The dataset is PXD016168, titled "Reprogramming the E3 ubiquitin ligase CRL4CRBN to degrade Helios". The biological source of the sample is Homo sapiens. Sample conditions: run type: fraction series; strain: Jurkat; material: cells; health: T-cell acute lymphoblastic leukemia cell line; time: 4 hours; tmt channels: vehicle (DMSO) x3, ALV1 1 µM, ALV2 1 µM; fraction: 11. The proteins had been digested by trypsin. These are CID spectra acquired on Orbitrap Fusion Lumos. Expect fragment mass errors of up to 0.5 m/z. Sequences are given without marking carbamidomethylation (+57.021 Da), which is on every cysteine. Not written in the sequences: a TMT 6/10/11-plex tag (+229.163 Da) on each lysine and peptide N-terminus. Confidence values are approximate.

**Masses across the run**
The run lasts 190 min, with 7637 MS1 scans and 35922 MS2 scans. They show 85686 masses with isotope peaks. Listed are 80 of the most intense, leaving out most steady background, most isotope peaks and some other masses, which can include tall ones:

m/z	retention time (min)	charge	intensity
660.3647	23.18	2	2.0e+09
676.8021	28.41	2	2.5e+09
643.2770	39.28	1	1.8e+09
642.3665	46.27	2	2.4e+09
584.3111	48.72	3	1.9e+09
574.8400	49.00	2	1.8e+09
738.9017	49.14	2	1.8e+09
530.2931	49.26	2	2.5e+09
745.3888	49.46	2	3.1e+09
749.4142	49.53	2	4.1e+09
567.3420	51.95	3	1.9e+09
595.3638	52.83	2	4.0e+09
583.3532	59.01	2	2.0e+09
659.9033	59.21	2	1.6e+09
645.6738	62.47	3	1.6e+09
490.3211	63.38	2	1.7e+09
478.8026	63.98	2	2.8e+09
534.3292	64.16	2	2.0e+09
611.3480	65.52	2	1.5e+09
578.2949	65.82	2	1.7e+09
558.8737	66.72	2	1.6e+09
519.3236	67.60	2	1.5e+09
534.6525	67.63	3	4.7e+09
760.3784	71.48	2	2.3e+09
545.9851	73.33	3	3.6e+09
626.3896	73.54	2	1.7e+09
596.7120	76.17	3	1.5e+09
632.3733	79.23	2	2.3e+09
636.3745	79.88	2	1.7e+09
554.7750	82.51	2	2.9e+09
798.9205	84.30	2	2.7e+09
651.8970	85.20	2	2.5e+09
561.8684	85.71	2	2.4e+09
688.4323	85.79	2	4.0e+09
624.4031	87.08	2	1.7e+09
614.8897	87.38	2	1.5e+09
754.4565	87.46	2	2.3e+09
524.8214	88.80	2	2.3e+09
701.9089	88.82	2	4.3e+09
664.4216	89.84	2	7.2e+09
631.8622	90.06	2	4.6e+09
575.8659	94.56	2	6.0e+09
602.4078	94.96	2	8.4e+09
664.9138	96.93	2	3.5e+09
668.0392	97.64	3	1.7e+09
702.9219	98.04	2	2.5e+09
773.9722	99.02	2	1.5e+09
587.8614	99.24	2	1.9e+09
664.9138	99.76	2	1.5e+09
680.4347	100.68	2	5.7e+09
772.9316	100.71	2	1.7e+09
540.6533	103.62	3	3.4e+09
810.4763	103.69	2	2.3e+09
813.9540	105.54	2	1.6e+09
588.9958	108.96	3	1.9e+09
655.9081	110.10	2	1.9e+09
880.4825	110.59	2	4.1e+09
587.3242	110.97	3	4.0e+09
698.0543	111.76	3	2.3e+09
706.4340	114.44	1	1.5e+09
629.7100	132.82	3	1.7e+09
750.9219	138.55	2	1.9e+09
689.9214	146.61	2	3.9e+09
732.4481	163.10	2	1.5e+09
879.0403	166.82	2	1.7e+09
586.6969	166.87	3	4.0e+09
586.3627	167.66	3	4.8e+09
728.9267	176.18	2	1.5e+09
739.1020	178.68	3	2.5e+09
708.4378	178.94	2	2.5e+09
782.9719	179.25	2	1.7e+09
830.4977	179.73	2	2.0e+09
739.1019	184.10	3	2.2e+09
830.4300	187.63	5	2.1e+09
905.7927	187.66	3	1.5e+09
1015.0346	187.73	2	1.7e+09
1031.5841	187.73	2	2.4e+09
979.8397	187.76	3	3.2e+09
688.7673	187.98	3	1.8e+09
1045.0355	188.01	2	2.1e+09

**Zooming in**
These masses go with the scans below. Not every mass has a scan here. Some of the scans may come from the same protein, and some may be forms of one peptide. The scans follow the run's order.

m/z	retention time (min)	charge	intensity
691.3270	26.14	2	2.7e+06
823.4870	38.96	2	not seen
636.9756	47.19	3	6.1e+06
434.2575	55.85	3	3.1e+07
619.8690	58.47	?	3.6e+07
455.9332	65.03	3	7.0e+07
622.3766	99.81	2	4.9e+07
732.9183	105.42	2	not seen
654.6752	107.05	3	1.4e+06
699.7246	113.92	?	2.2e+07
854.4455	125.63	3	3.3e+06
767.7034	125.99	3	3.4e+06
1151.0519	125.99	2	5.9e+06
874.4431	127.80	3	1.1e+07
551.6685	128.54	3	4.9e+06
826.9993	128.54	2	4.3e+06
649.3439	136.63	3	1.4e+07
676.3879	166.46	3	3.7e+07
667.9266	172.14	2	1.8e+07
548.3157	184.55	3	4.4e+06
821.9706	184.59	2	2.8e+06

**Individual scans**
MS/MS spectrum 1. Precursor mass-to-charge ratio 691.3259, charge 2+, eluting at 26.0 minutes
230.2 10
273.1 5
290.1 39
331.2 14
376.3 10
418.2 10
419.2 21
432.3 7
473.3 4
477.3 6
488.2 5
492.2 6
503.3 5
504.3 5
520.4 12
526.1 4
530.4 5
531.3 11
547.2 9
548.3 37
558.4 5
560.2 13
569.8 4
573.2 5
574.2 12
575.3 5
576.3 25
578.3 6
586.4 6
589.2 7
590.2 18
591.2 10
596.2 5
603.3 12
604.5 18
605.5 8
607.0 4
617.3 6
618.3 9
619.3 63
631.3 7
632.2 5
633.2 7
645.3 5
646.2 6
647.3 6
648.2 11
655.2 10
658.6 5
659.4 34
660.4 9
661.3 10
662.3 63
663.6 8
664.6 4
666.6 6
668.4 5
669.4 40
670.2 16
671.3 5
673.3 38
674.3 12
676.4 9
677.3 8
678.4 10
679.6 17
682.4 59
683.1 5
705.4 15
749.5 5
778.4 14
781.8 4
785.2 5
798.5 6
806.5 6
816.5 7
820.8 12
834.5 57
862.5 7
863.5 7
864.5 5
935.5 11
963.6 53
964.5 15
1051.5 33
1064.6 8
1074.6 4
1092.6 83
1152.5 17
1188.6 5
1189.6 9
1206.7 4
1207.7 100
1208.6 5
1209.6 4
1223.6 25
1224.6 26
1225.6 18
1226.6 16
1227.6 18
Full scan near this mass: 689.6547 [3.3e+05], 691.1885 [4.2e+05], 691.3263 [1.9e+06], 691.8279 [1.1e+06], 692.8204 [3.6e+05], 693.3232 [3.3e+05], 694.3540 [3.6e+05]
Top hit: TSWTEEEDR (confidence 99%)
From: Transcriptional activator Myb (MYB, P10242)
Ions assigned: 290.1 [y2]; 419.2 [y3]; 548.3 [y4]; 677.3 [y5]; 778.4 [y6]; 964.5 [y7]; 1051.5 [y8]; 331.2 [b1]; 418.2 [b2]; 604.5 [b3]; 705.4 [b4]; 834.5 [b5]; 963.6 [b6]; 1092.6 [b7]; 1207.7 [b8]; 273.1 [y2-NH3]; 530.4 [y4-H2O]; 531.3 [y4-NH3]; 586.4 [b3-H2O]; 816.5 [b5-H2O]; 1074.6 [b7-H2O]; 1189.6 [b8-H2O]; 806.5 [a5]; 935.5 [a6]; 1064.6 [a7]; 682.4 [prec-H2O^2]; 605.5 [b3+i]; 1208.6 [b8+i]

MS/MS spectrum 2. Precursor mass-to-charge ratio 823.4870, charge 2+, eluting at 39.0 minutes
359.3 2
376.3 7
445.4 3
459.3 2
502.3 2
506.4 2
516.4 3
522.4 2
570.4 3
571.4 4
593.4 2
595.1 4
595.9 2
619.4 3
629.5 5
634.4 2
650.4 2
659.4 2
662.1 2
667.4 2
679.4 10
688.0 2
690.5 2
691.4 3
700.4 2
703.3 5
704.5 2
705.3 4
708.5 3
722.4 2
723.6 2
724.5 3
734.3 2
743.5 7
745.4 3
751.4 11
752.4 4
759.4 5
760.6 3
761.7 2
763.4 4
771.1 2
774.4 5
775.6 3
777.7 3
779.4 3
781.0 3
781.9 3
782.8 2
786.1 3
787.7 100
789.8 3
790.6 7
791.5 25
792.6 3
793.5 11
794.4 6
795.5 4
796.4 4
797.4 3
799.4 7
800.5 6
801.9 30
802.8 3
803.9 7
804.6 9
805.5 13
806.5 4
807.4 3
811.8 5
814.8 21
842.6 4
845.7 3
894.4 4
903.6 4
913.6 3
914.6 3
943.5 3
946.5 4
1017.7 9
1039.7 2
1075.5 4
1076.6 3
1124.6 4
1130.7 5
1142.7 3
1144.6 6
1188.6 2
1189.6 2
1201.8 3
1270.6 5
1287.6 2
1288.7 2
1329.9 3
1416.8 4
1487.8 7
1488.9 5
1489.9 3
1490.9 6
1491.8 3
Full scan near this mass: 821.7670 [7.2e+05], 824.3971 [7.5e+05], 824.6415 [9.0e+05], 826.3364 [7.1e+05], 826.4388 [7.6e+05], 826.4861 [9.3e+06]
Top hit: SQALNVTAQQK (confidence 99%)
From: Zinc finger protein 639 (ZNF639, Q9UID6)
Ions assigned: 376.3 [y1]; 804.6 [y5]; 903.6 [y6]; 1017.7 [y7]; 1130.7 [y8]; 1201.8 [y9]; 1329.9 [y10]; 445.4 [b2]; 516.4 [b3]; 629.5 [b4]; 743.5 [b5]; 842.6 [b6]; 943.5 [b7]; 1142.7 [b9]; 1124.6 [b9-H2O]; 814.8 [prec-H2O^2]

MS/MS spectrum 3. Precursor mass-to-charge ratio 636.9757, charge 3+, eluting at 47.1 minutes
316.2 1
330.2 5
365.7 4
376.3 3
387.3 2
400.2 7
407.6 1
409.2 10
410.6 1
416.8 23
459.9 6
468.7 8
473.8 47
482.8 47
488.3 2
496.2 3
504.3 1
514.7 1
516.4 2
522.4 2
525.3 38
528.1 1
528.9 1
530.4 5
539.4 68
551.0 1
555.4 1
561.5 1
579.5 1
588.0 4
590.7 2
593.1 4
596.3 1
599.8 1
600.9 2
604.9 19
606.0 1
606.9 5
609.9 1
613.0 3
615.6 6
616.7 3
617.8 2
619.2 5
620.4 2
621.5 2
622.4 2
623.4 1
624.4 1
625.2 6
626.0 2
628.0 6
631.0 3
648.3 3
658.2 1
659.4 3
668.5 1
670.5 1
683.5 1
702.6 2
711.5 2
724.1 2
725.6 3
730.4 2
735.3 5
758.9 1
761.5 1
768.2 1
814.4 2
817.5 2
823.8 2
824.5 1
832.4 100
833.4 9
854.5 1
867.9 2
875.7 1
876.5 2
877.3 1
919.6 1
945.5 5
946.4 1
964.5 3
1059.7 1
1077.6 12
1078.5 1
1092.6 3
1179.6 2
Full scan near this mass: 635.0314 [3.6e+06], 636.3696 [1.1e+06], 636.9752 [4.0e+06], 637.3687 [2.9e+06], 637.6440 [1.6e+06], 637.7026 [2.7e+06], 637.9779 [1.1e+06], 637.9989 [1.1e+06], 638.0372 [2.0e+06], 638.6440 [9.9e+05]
Top hit: YEHASFIPSCTPDR (confidence 99%)
From: Rab9 effector protein with kelch motifs (RABEPK, Q7Z6M1)
Ions assigned: 648.3 [y5]; 735.3 [y6]; 832.4 [y7]; 416.8 [y7^2]; 945.5 [y8]; 1092.6 [y9]; 1179.6 [y10]; 522.4 [b2]; 659.4 [b3]; 330.2 [b3^2]; 730.4 [b4]; 365.7 [b4^2]; 409.2 [b5^2]; 964.5 [b6]; 482.8 [b6^2]; 1077.6 [b7]; 539.4 [b7^2]; 588.0 [b8^2]; 867.9 [b13^2]; 833.4 [y7+i]; 946.4 [y8+i]; 1078.5 [b7+i]

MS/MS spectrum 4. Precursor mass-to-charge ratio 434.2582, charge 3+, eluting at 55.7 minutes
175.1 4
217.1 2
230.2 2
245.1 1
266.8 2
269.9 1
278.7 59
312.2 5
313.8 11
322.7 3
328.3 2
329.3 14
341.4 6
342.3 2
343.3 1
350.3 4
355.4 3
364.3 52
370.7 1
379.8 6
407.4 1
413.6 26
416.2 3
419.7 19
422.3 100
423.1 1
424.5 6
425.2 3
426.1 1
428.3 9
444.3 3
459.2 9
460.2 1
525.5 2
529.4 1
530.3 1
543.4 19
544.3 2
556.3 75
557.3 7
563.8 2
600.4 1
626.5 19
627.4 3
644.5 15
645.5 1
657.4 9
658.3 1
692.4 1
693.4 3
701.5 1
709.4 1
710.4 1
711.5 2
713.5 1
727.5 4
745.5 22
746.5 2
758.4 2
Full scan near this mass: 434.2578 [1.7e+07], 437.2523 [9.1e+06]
Top hit: LTVTTPFHR (confidence 99%)
From: Transcriptional activator Myb (MYB, P10242)
Ions assigned: 175.1 [y1]; 312.2 [y2]; 459.2 [y3]; 556.3 [y4]; 278.7 [y4^2]; 657.4 [y5]; 329.3 [y5^2]; 758.4 [y6]; 379.8 [y6^2]; 444.3 [b2]; 543.4 [b3]; 644.5 [b4]; 322.7 [b4^2]; 745.5 [b5]; 563.8 [b8^2]; 626.5 [b4-H2O]; 313.8 [b4-H2O^2]; 727.5 [b5-H2O]; 364.3 [b5-H2O^2]; 416.2 [a2]; 428.3 [prec-H2O^3]; 460.2 [y3+i]; 544.3 [b3+i]; 557.3 [y4+i]; 627.4 [b4-H2O+i]; 645.5 [b4+i]; 658.3 [y5+i]; 746.5 [b5+i]

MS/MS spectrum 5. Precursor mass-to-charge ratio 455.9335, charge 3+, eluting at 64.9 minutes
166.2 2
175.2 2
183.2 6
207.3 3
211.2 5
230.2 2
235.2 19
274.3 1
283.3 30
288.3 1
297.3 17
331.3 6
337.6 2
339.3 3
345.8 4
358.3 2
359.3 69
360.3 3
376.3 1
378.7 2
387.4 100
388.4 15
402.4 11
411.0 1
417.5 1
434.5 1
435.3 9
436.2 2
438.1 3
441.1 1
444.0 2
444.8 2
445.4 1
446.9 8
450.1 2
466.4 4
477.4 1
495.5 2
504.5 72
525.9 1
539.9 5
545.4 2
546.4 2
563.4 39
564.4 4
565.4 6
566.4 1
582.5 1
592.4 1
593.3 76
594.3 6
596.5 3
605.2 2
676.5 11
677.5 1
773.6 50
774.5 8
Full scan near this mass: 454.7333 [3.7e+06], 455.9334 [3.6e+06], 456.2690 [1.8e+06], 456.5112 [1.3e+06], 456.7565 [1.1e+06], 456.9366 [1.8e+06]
Top hit: EPHPLQFLR (confidence 99%)
From: Elongator complex protein 6 (ELP6, Q0PNE2)
Ions assigned: 175.2 [y1]; 435.3 [y3]; 563.4 [y4]; 676.5 [y5]; 773.6 [y6]; 387.4 [y6^2]; 504.5 [y8^2]; 359.3 [b1]; 593.3 [b3]; 297.3 [b3^2]; 345.8 [b4^2]; 402.4 [b5^2]; 466.4 [b6^2]; 539.9 [b7^2]; 596.5 [b8^2]; 446.9 [y7-H2O^2]; 331.3 [a1]; 565.4 [a3]; 450.1 [prec-H2O^3]; 360.3 [b1+i]; 436.2 [y3+i]; 564.4 [y4+i]; 594.3 [b3+i]; 677.5 [y5+i]; 774.5 [y6+i]

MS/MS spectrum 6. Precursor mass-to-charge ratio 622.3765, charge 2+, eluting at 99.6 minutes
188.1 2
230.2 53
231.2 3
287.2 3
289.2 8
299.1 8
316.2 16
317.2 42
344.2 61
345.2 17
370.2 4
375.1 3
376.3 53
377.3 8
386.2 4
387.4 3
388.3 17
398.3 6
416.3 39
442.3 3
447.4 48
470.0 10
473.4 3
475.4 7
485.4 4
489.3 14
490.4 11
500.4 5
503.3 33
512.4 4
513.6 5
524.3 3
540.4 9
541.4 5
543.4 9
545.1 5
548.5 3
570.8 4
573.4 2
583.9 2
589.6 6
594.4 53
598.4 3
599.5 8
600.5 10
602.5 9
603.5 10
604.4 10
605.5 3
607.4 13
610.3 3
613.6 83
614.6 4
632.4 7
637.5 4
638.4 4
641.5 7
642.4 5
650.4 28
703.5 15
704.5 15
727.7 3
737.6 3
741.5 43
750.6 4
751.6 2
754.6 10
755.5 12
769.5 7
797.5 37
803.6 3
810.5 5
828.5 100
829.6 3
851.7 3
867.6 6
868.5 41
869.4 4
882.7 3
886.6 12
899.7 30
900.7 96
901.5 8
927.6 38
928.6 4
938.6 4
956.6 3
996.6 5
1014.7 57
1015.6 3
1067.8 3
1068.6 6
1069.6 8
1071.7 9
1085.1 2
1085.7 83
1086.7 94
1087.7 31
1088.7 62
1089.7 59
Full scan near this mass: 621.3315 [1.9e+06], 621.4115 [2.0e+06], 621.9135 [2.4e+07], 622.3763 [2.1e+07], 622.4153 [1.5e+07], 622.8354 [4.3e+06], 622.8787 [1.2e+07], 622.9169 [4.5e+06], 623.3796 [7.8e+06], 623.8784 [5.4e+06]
Top hit: SVSFFAK (confidence 99%)
From: Elongator complex protein 6 (ELP6, Q0PNE2)
Ions assigned: 376.3 [y1]; 447.4 [y2]; 594.4 [y3]; 741.5 [y4]; 828.5 [y5]; 927.6 [y6]; 317.2 [b1]; 416.3 [b2]; 503.3 [b3]; 650.4 [b4]; 797.5 [b5]; 868.5 [b6]; 810.5 [y5-H2O]; 398.3 [b2-H2O]; 485.4 [b3-H2O]; 632.4 [b4-H2O]; 289.2 [a1]; 388.3 [a2]; 475.4 [a3]; 769.5 [a5]; 613.6 [prec-H2O^2]; 377.3 [y1+i]; 829.6 [y5+i]; 869.4 [b6+i]; 928.6 [y6+i]

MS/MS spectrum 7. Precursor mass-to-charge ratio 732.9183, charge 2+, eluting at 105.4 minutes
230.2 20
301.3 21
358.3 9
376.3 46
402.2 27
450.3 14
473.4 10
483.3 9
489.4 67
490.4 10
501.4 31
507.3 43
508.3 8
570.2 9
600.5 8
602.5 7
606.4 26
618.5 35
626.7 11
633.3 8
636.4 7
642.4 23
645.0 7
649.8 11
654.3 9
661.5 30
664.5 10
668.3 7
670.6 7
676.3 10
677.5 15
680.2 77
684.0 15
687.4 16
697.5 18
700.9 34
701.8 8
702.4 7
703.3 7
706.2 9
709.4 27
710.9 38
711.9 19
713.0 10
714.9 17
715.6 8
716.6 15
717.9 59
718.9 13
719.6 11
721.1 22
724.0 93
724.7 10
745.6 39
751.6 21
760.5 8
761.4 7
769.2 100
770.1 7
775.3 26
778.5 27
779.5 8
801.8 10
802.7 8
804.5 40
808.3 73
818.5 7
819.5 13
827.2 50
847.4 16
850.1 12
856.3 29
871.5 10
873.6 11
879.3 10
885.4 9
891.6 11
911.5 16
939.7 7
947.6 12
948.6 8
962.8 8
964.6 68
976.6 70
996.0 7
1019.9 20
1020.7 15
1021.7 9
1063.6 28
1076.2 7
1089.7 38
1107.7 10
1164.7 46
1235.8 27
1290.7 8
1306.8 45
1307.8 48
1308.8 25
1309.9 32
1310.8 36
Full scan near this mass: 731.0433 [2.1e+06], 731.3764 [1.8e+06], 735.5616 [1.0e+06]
Top hit: ATVCWELK (confidence 99%)
From: Elongator complex protein 6 (ELP6, Q0PNE2)
Ions assigned: 376.3 [y1]; 489.4 [y2]; 618.5 [y3]; 804.5 [y4]; 964.6 [y5]; 1063.6 [y6]; 1164.7 [y7]; 301.3 [b1]; 402.2 [b2]; 501.4 [b3]; 661.5 [b4]; 847.4 [b5]; 976.6 [b6]; 1089.7 [b7]; 358.3 [y1-H2O]; 600.5 [y3-H2O]; 947.6 [y5-NH3]; 473.4 [a3]; 819.5 [a5]; 724.0 [prec-H2O^2]; 490.4 [y2+i]

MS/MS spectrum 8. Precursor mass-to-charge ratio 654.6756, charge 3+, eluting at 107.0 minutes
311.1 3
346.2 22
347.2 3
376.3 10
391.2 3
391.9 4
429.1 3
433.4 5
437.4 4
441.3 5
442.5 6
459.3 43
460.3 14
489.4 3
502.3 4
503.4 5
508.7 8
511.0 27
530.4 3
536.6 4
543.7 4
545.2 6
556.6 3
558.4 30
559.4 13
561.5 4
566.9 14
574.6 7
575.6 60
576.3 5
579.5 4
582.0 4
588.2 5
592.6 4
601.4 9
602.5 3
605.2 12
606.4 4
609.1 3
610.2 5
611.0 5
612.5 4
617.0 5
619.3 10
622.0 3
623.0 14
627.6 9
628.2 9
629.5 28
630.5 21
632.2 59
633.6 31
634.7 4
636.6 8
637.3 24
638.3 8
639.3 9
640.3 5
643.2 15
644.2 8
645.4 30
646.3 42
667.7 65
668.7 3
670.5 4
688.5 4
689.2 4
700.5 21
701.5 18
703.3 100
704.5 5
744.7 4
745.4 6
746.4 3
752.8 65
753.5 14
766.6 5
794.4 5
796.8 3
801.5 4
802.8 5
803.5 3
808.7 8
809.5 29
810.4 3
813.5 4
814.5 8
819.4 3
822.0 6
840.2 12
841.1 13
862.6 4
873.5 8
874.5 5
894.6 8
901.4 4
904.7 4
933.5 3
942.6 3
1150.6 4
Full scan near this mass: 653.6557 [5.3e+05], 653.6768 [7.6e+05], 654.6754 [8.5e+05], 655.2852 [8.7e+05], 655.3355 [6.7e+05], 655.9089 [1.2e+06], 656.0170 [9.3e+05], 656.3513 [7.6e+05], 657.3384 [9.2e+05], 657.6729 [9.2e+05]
Top hit: CLGGQQM(+15.99)ELAAVINGR (confidence 90%)
From: Large proline-rich protein BAG6 (BAG6, P46379)
Ions assigned: 346.2 [y3]; 459.3 [y4]; 558.4 [y5]; 629.5 [y6]; 700.5 [y7]; 813.5 [y8]; 942.6 [y9]; 503.4 [b2]; 745.4 [b5]; 873.5 [b6]; 575.6 [b8^2]; 632.2 [b9^2]; 667.7 [b10^2]; 703.3 [b11^2]; 752.8 [b12^2]; 894.6 [b15^2]; 441.3 [y4-H2O]; 623.0 [b9-H2O^2]; 460.3 [y4+i]; 559.4 [y5+i]; 746.4 [b5+i]; 874.5 [b6+i]

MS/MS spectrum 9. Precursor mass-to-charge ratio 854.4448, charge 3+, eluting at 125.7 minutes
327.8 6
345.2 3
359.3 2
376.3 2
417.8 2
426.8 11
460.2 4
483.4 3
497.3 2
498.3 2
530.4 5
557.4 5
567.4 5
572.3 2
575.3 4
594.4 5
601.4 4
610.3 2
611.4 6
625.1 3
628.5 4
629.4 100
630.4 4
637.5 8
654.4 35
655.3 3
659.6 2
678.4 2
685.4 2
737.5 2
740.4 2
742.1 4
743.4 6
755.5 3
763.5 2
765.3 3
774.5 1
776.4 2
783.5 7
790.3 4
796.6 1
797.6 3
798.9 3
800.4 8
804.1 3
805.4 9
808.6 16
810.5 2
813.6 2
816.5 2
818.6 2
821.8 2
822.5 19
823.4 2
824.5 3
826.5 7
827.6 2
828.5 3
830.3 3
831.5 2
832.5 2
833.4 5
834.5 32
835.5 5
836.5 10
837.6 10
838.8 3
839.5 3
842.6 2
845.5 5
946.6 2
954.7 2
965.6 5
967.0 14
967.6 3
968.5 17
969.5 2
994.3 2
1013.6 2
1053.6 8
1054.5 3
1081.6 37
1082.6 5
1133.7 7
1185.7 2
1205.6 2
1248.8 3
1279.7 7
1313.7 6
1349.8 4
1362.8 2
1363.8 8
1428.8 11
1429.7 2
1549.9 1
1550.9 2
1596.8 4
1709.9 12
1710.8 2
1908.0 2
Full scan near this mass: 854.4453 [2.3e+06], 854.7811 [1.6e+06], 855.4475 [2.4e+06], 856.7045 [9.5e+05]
Top hit: DNAVPGAPSFQDPAIPTPPPSTR (confidence 99%)
From: Homeobox and leucine zipper protein Homez (HOMEZ, Q8IX15)
Ions assigned: 460.2 [y4]; 557.4 [y5]; 654.4 [y6]; 327.8 [y6^2]; 755.5 [y7]; 426.8 [y8^2]; 965.6 [y9]; 483.4 [y9^2]; 1133.7 [y11]; 567.4 [y11^2]; 1248.8 [y12]; 625.1 [y12^2]; 805.4 [y15^2]; 967.0 [y19^2]; 530.4 [b3]; 629.4 [b4]; 783.5 [b6]; 1185.7 [b10]; 1313.7 [b11]; 1428.8 [b12]; 1596.8 [b14]; 798.9 [b14^2]; 1709.9 [b15]; 1908.0 [b17]; 637.5 [y6-NH3]; 737.5 [y7-H2O]; 834.5 [y8-H2O]; 845.5 [y16-H2O^2]; 611.4 [b4-H2O]; 836.5 [b7-H2O]; 601.4 [a4]; 826.5 [a7]; 630.4 [b4+i]; 655.3 [y6+i]; 1429.7 [b12+i]; 1710.8 [b15+i]

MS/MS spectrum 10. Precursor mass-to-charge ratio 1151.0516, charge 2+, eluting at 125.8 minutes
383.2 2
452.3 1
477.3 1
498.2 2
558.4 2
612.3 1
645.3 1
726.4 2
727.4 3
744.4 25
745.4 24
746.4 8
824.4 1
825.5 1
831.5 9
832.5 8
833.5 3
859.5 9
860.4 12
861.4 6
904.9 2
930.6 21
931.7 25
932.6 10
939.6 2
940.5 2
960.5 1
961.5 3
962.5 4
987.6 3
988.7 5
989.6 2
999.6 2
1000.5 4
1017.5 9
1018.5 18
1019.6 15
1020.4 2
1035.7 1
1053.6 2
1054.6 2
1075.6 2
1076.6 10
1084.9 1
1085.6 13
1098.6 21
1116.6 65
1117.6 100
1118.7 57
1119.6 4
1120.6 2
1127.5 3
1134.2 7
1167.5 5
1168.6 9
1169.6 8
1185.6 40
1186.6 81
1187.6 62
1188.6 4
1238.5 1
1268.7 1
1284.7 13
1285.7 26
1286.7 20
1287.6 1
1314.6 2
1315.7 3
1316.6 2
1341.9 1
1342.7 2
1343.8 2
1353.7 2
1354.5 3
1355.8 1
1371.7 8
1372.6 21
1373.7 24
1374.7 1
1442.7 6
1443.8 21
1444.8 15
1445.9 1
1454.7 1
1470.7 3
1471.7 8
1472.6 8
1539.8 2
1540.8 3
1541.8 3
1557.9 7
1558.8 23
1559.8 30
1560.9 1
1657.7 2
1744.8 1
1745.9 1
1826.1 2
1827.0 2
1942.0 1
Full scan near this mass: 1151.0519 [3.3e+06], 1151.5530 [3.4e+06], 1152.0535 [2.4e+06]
Top hit: LSQSGEVGEPAGTDPGLDDLD (confidence 99%)
From: Fermitin family homolog 3 (FERMT3, Q86UX7)
Ions assigned: 477.3 [y4]; 744.4 [y7]; 859.5 [y8]; 960.5 [y9]; 1017.5 [y10]; 1185.6 [y12]; 1371.7 [y14]; 1470.7 [y15]; 831.5 [b6]; 930.6 [b7]; 987.6 [b8]; 1116.6 [b9]; 1284.7 [b11]; 1442.7 [b13]; 1557.9 [b14]; 726.4 [y7-H2O]; 727.4 [y7-NH3]; 1167.5 [y12-H2O]; 1098.6 [b9-H2O]; 1540.8 [b14-NH3]; 1541.8 [b14-NH3+i]

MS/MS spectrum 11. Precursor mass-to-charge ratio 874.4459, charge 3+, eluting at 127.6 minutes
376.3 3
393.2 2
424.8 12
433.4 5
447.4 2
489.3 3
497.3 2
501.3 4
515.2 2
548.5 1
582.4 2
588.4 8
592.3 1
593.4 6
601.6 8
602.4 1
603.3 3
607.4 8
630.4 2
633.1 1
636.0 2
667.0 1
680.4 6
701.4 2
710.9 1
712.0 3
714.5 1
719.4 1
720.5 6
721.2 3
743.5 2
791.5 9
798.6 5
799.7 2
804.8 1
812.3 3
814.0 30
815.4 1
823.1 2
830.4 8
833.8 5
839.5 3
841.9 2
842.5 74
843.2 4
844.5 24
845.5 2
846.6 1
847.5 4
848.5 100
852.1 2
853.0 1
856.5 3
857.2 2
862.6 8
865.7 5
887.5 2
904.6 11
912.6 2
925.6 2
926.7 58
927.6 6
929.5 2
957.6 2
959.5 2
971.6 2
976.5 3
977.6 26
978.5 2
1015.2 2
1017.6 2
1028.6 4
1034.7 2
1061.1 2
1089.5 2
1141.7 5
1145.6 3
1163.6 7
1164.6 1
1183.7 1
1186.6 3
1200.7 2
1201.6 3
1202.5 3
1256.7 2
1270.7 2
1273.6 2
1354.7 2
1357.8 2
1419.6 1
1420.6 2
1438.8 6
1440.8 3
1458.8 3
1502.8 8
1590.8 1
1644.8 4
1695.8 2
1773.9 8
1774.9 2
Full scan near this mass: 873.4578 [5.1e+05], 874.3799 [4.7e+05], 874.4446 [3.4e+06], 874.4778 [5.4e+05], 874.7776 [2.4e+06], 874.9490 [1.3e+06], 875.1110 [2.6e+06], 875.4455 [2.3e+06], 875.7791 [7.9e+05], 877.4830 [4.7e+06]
Top hit: SLASPLQPCSSTWEPASCGK (confidence 99%)
From: Transcriptional activator Myb (MYB, P10242)
Ions assigned: 376.3 [y1]; 433.4 [y2]; 593.4 [y3]; 680.4 [y4]; 848.5 [y6]; 424.8 [y6^2]; 977.6 [y7]; 489.3 [y7^2]; 1163.6 [y8]; 582.4 [y8^2]; 1438.8 [y11]; 1695.8 [y13]; 1017.6 [y16^2]; 1061.1 [y17^2]; 501.3 [b3]; 588.4 [b4]; 798.6 [b6]; 926.7 [b7]; 1270.7 [b10]; 636.0 [b10^2]; 1357.8 [b11]; 1458.8 [b12]; 1644.8 [b13]; 1773.9 [b14]; 830.4 [y6-H2O]; 1145.6 [y8-H2O]; 839.5 [y13-H2O^2]; 1440.8 [b12-H2O]; 814.0 [b13-H2O^2]; 799.7 [b6+i]; 927.6 [b7+i]; 978.5 [y7+i]; 1164.6 [y8+i]; 1774.9 [b14+i]

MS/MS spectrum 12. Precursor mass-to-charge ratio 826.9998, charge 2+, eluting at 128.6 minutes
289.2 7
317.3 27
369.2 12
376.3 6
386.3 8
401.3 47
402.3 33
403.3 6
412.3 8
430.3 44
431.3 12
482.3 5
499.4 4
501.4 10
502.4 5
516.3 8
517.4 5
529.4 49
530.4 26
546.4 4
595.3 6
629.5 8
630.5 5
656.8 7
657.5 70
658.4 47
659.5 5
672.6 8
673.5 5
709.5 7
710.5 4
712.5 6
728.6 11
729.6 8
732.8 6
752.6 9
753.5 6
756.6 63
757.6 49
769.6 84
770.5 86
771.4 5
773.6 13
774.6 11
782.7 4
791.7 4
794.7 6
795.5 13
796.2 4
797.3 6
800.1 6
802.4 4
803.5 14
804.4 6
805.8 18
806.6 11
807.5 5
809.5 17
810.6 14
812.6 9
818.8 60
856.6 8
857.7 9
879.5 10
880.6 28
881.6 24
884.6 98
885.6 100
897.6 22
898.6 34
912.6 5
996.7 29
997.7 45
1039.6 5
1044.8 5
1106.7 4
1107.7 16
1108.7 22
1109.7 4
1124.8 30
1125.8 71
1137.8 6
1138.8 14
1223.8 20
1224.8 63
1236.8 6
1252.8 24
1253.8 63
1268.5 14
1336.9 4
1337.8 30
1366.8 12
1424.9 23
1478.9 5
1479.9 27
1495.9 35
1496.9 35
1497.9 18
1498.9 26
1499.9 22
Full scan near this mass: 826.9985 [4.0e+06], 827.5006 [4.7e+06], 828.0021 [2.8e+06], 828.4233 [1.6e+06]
Top hit: SLVQVQPGVDIIR (confidence 99%)
From: Large proline-rich protein BAG6 (BAG6, P46379)
Ions assigned: 401.3 [y3]; 516.3 [y4]; 672.6 [y6]; 769.6 [y7]; 897.6 [y8]; 996.7 [y9]; 1124.8 [y10]; 1223.8 [y11]; 1336.9 [y12]; 317.3 [b1]; 430.3 [b2]; 529.4 [b3]; 657.5 [b4]; 756.6 [b5]; 884.6 [b6]; 1137.8 [b9]; 1252.8 [b10]; 1478.9 [b12]; 499.4 [y4-NH3]; 752.6 [y7-NH3]; 879.5 [y8-H2O]; 880.6 [y8-NH3]; 1106.7 [y10-H2O]; 1107.7 [y10-NH3]; 412.3 [b2-H2O]; 289.2 [a1]; 501.4 [a3]; 629.5 [a4]; 728.6 [a5]; 856.6 [a6]; 1337.8 [a11]; 431.3 [b2+i]

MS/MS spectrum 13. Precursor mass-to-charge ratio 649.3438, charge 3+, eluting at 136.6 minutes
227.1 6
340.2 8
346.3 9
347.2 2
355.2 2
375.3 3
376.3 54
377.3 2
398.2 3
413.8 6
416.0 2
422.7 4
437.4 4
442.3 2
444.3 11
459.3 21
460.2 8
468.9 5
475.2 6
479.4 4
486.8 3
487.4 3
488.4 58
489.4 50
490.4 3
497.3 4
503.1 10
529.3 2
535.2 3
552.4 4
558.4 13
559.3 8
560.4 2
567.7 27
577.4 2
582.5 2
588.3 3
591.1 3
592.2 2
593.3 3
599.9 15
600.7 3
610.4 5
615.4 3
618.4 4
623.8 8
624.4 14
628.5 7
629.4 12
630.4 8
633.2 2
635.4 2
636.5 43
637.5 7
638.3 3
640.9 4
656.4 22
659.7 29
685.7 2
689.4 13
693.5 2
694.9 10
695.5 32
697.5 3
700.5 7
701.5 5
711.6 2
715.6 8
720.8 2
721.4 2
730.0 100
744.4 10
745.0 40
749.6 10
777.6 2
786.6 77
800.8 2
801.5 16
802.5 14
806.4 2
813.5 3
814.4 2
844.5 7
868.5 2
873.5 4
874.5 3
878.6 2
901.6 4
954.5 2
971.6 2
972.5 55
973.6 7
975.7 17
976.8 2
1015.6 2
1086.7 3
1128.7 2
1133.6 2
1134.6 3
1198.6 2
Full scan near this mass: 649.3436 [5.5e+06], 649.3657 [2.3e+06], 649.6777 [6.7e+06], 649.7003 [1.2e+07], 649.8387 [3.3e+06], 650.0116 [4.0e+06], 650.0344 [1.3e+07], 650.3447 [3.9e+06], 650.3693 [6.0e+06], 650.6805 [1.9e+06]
Compared with scan 8, the neutral mass is about 16.00 Da lighter. The peaks in common include scan 8's b6, y3, y4, y5, y6, y7 and y8. Moved by the same mass, divided by the ion's charge: scan 8's b8^2 to 567.7, b10^2 to 659.7, b11^2 to 694.9, b12^2 to 744.4.
Top hit: CLGGQQMELAAVINGR (confidence 90%)
From: Large proline-rich protein BAG6 (BAG6, P46379)
Ions assigned: 346.3 [y3]; 459.3 [y4]; 558.4 [y5]; 629.4 [y6]; 700.5 [y7]; 813.5 [y8]; 873.5 [b6]; 1133.6 [b8]; 567.7 [b8^2]; 659.7 [b10^2]; 694.9 [b11^2]; 744.4 [b12^2]; 656.4 [y12-H2O^2]; 475.2 [a2]; 503.1 [b2 or b7^2]; 460.2 [y4+i]; 814.4 [y8+i]

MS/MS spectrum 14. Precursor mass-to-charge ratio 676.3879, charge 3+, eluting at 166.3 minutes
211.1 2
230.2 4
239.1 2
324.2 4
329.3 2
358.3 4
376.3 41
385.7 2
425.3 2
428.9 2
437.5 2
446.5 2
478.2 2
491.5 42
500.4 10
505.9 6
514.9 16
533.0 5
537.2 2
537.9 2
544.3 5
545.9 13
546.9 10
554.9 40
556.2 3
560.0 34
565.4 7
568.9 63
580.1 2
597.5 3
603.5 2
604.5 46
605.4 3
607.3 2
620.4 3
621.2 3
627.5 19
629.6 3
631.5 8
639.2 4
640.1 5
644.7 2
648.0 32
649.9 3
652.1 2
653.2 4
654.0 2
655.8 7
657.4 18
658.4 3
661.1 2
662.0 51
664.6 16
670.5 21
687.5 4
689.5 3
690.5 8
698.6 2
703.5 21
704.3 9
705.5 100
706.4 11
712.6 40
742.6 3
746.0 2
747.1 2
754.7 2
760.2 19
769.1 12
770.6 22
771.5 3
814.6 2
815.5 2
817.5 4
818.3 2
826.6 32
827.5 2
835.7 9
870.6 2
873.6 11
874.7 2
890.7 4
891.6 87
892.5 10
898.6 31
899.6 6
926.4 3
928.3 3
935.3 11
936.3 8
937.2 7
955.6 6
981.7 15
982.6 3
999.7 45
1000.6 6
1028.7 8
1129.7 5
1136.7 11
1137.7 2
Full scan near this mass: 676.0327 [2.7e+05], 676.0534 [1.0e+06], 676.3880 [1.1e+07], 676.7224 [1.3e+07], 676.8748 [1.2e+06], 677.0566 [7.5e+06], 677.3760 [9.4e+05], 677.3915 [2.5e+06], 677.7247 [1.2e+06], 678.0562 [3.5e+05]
Top hit: QWLLQTHWTLDK (confidence 99%)
From: Fermitin family homolog 3 (FERMT3, Q86UX7)
Ions assigned: 376.3 [y1]; 491.5 [y2]; 604.5 [y3]; 705.5 [y4]; 891.6 [y5]; 1028.7 [y6]; 514.9 [y6^2]; 1129.7 [y7]; 565.4 [y7^2]; 835.7 [y11^2]; 358.3 [b1]; 544.3 [b2]; 657.4 [b3]; 770.6 [b4]; 898.6 [b5]; 999.7 [b6]; 500.4 [b6^2]; 1136.7 [b7]; 568.9 [b7^2]; 662.0 [b8^2]; 712.6 [b9^2]; 769.1 [b10^2]; 826.6 [b11^2]; 687.5 [y4-H2O]; 873.6 [y5-H2O]; 981.7 [b6-H2O]; 560.0 [b7-H2O^2]; 703.5 [b9-H2O^2]; 760.2 [b10-H2O^2]; 670.5 [prec-H2O^3]; 605.4 [y3+i]; 658.4 [b3+i]; 706.4 [y4+i]; 771.5 [b4+i]; 874.7 [y5-H2O+i]; 892.5 [y5+i]; 899.6 [b5+i]; 1000.6 [b6+i]; 1137.7 [b7+i]

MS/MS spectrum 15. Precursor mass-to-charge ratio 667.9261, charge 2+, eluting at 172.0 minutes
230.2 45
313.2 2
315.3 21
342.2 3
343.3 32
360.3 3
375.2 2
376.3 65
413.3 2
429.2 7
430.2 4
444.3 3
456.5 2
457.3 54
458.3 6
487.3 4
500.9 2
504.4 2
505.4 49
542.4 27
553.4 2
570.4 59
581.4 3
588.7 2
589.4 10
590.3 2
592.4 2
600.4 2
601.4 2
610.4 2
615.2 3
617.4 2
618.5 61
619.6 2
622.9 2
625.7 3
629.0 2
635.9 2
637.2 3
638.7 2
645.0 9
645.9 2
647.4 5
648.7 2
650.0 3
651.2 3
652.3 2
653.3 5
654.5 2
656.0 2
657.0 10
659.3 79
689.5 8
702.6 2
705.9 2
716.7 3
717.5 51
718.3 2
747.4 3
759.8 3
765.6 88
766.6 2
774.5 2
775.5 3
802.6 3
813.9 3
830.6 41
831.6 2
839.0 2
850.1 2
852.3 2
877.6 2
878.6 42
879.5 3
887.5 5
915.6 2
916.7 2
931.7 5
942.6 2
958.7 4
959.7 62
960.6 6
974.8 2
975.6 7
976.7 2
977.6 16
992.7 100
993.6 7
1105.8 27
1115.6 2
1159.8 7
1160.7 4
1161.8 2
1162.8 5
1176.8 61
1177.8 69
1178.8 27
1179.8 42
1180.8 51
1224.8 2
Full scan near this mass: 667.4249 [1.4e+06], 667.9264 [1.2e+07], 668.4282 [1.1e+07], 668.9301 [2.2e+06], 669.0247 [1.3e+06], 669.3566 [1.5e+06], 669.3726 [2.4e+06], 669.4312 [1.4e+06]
Top hit: LNLFLEK (confidence 99%)
From: Paraneoplastic antigen Ma2 (PNMA2, Q9UL42)
Ions assigned: 376.3 [y1]; 505.4 [y2]; 618.5 [y3]; 765.6 [y4]; 878.6 [y5]; 992.7 [y6]; 343.3 [b1]; 457.3 [b2]; 570.4 [b3]; 717.5 [b4]; 830.6 [b5]; 959.7 [b6]; 600.4 [y3-H2O]; 747.4 [y4-H2O]; 975.6 [y6-NH3]; 553.4 [b3-NH3]; 942.6 [b6-NH3]; 315.3 [a1]; 542.4 [a3]; 689.5 [a4]; 802.6 [a5]; 931.7 [a6]; 659.3 [prec-H2O^2]; 458.3 [b2+i]; 619.6 [y3+i]; 766.6 [y4+i]; 831.6 [b5+i]; 879.5 [y5+i]; 960.6 [b6+i]; 976.7 [y6-NH3+i]; 993.6 [y6+i]

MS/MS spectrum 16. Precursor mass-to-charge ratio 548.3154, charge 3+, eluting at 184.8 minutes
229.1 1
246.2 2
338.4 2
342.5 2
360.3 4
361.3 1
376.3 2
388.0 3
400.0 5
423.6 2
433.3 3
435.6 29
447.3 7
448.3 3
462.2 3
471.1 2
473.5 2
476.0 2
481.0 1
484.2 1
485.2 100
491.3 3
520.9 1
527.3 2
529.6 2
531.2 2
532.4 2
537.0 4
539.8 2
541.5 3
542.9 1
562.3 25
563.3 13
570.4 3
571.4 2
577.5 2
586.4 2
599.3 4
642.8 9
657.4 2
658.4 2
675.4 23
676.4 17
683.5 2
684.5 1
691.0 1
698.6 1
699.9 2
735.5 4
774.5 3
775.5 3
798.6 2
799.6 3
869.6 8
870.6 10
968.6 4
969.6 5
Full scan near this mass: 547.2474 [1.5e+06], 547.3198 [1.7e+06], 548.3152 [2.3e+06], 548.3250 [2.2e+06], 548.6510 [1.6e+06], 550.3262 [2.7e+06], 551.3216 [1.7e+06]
Top hit: LVGALDAVLDSNAR (confidence 99%)
From: TBC1 domain family member 8 (TBC1D8, O95759)
Ions assigned: 246.2 [y2]; 360.3 [y3]; 447.3 [y4]; 562.3 [y5]; 675.4 [y6]; 338.4 [y6^2]; 774.5 [y7]; 388.0 [y7^2]; 570.4 [b4]; 798.6 [b6]; 869.6 [b7]; 435.6 [b7^2]; 968.6 [b8]; 485.2 [b8^2]; 541.5 [b9^2]; 642.8 [b11^2]; 657.4 [y6-H2O]; 658.4 [y6-NH3]; 476.0 [b8-H2O^2]; 361.3 [y3+i]; 448.3 [y4+i]

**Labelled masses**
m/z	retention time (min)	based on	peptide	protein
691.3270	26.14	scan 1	TSWTEEEDR	MYB
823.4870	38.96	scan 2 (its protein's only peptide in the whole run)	SQALNVTAQQK	ZNF639 (rests on one peptide)
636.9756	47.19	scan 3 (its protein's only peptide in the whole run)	YEHASFIPSCTPDR	RABEPK (rests on one peptide)
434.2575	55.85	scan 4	LTVTTPFHR	MYB
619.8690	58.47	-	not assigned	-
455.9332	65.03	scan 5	EPHPLQFLR	ELP6
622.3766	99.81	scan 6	SVSFFAK	ELP6
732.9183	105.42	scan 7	ATVCWELK	ELP6
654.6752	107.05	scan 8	CLGGQQM(+15.99)ELAAVINGR	BAG6
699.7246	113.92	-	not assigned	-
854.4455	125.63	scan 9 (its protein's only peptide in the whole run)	DNAVPGAPSFQDPAIPTPPPSTR	HOMEZ (rests on one peptide)
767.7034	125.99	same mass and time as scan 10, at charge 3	LSQSGEVGEPAGTDPGLDDLD	FERMT3
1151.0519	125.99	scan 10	LSQSGEVGEPAGTDPGLDDLD	FERMT3
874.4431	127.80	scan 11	SLASPLQPCSSTWEPASCGK	MYB
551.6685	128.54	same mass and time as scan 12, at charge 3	SLVQVQPGVDIIR	BAG6
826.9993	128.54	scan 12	SLVQVQPGVDIIR	BAG6
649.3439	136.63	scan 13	CLGGQQMELAAVINGR	BAG6
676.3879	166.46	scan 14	QWLLQTHWTLDK	FERMT3
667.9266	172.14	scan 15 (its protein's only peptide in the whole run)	LNLFLEK	PNMA2 (rests on one peptide)
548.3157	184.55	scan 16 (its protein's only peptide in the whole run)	LVGALDAVLDSNAR	TBC1D8 (rests on one peptide)
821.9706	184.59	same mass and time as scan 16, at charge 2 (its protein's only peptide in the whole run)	LVGALDAVLDSNAR	TBC1D8 (rests on one peptide)

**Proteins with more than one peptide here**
- Scans 1, 4 and 11: 3 peptides of Transcriptional activator Myb (MYB, P10242). These scans cover residues 145-153, 429-437 and 596-615 of its 640 residues.
- Scans 5, 6 and 7: 3 peptides of Elongator complex protein 6 (ELP6, Q0PNE2). These scans cover residues 100-108, 168-175 and 253-259 of its 266 residues.
- Scans 8, 12 and 13: 2 peptides of Large proline-rich protein BAG6 (BAG6, P46379). These scans cover residues 824-836 and 883-898 of its 1132 residues.
- Scans 10 and 14: 2 peptides of Fermitin family homolog 3 (FERMT3, Q86UX7). These scans cover residues 71-82 and 304-324 of its 667 residues.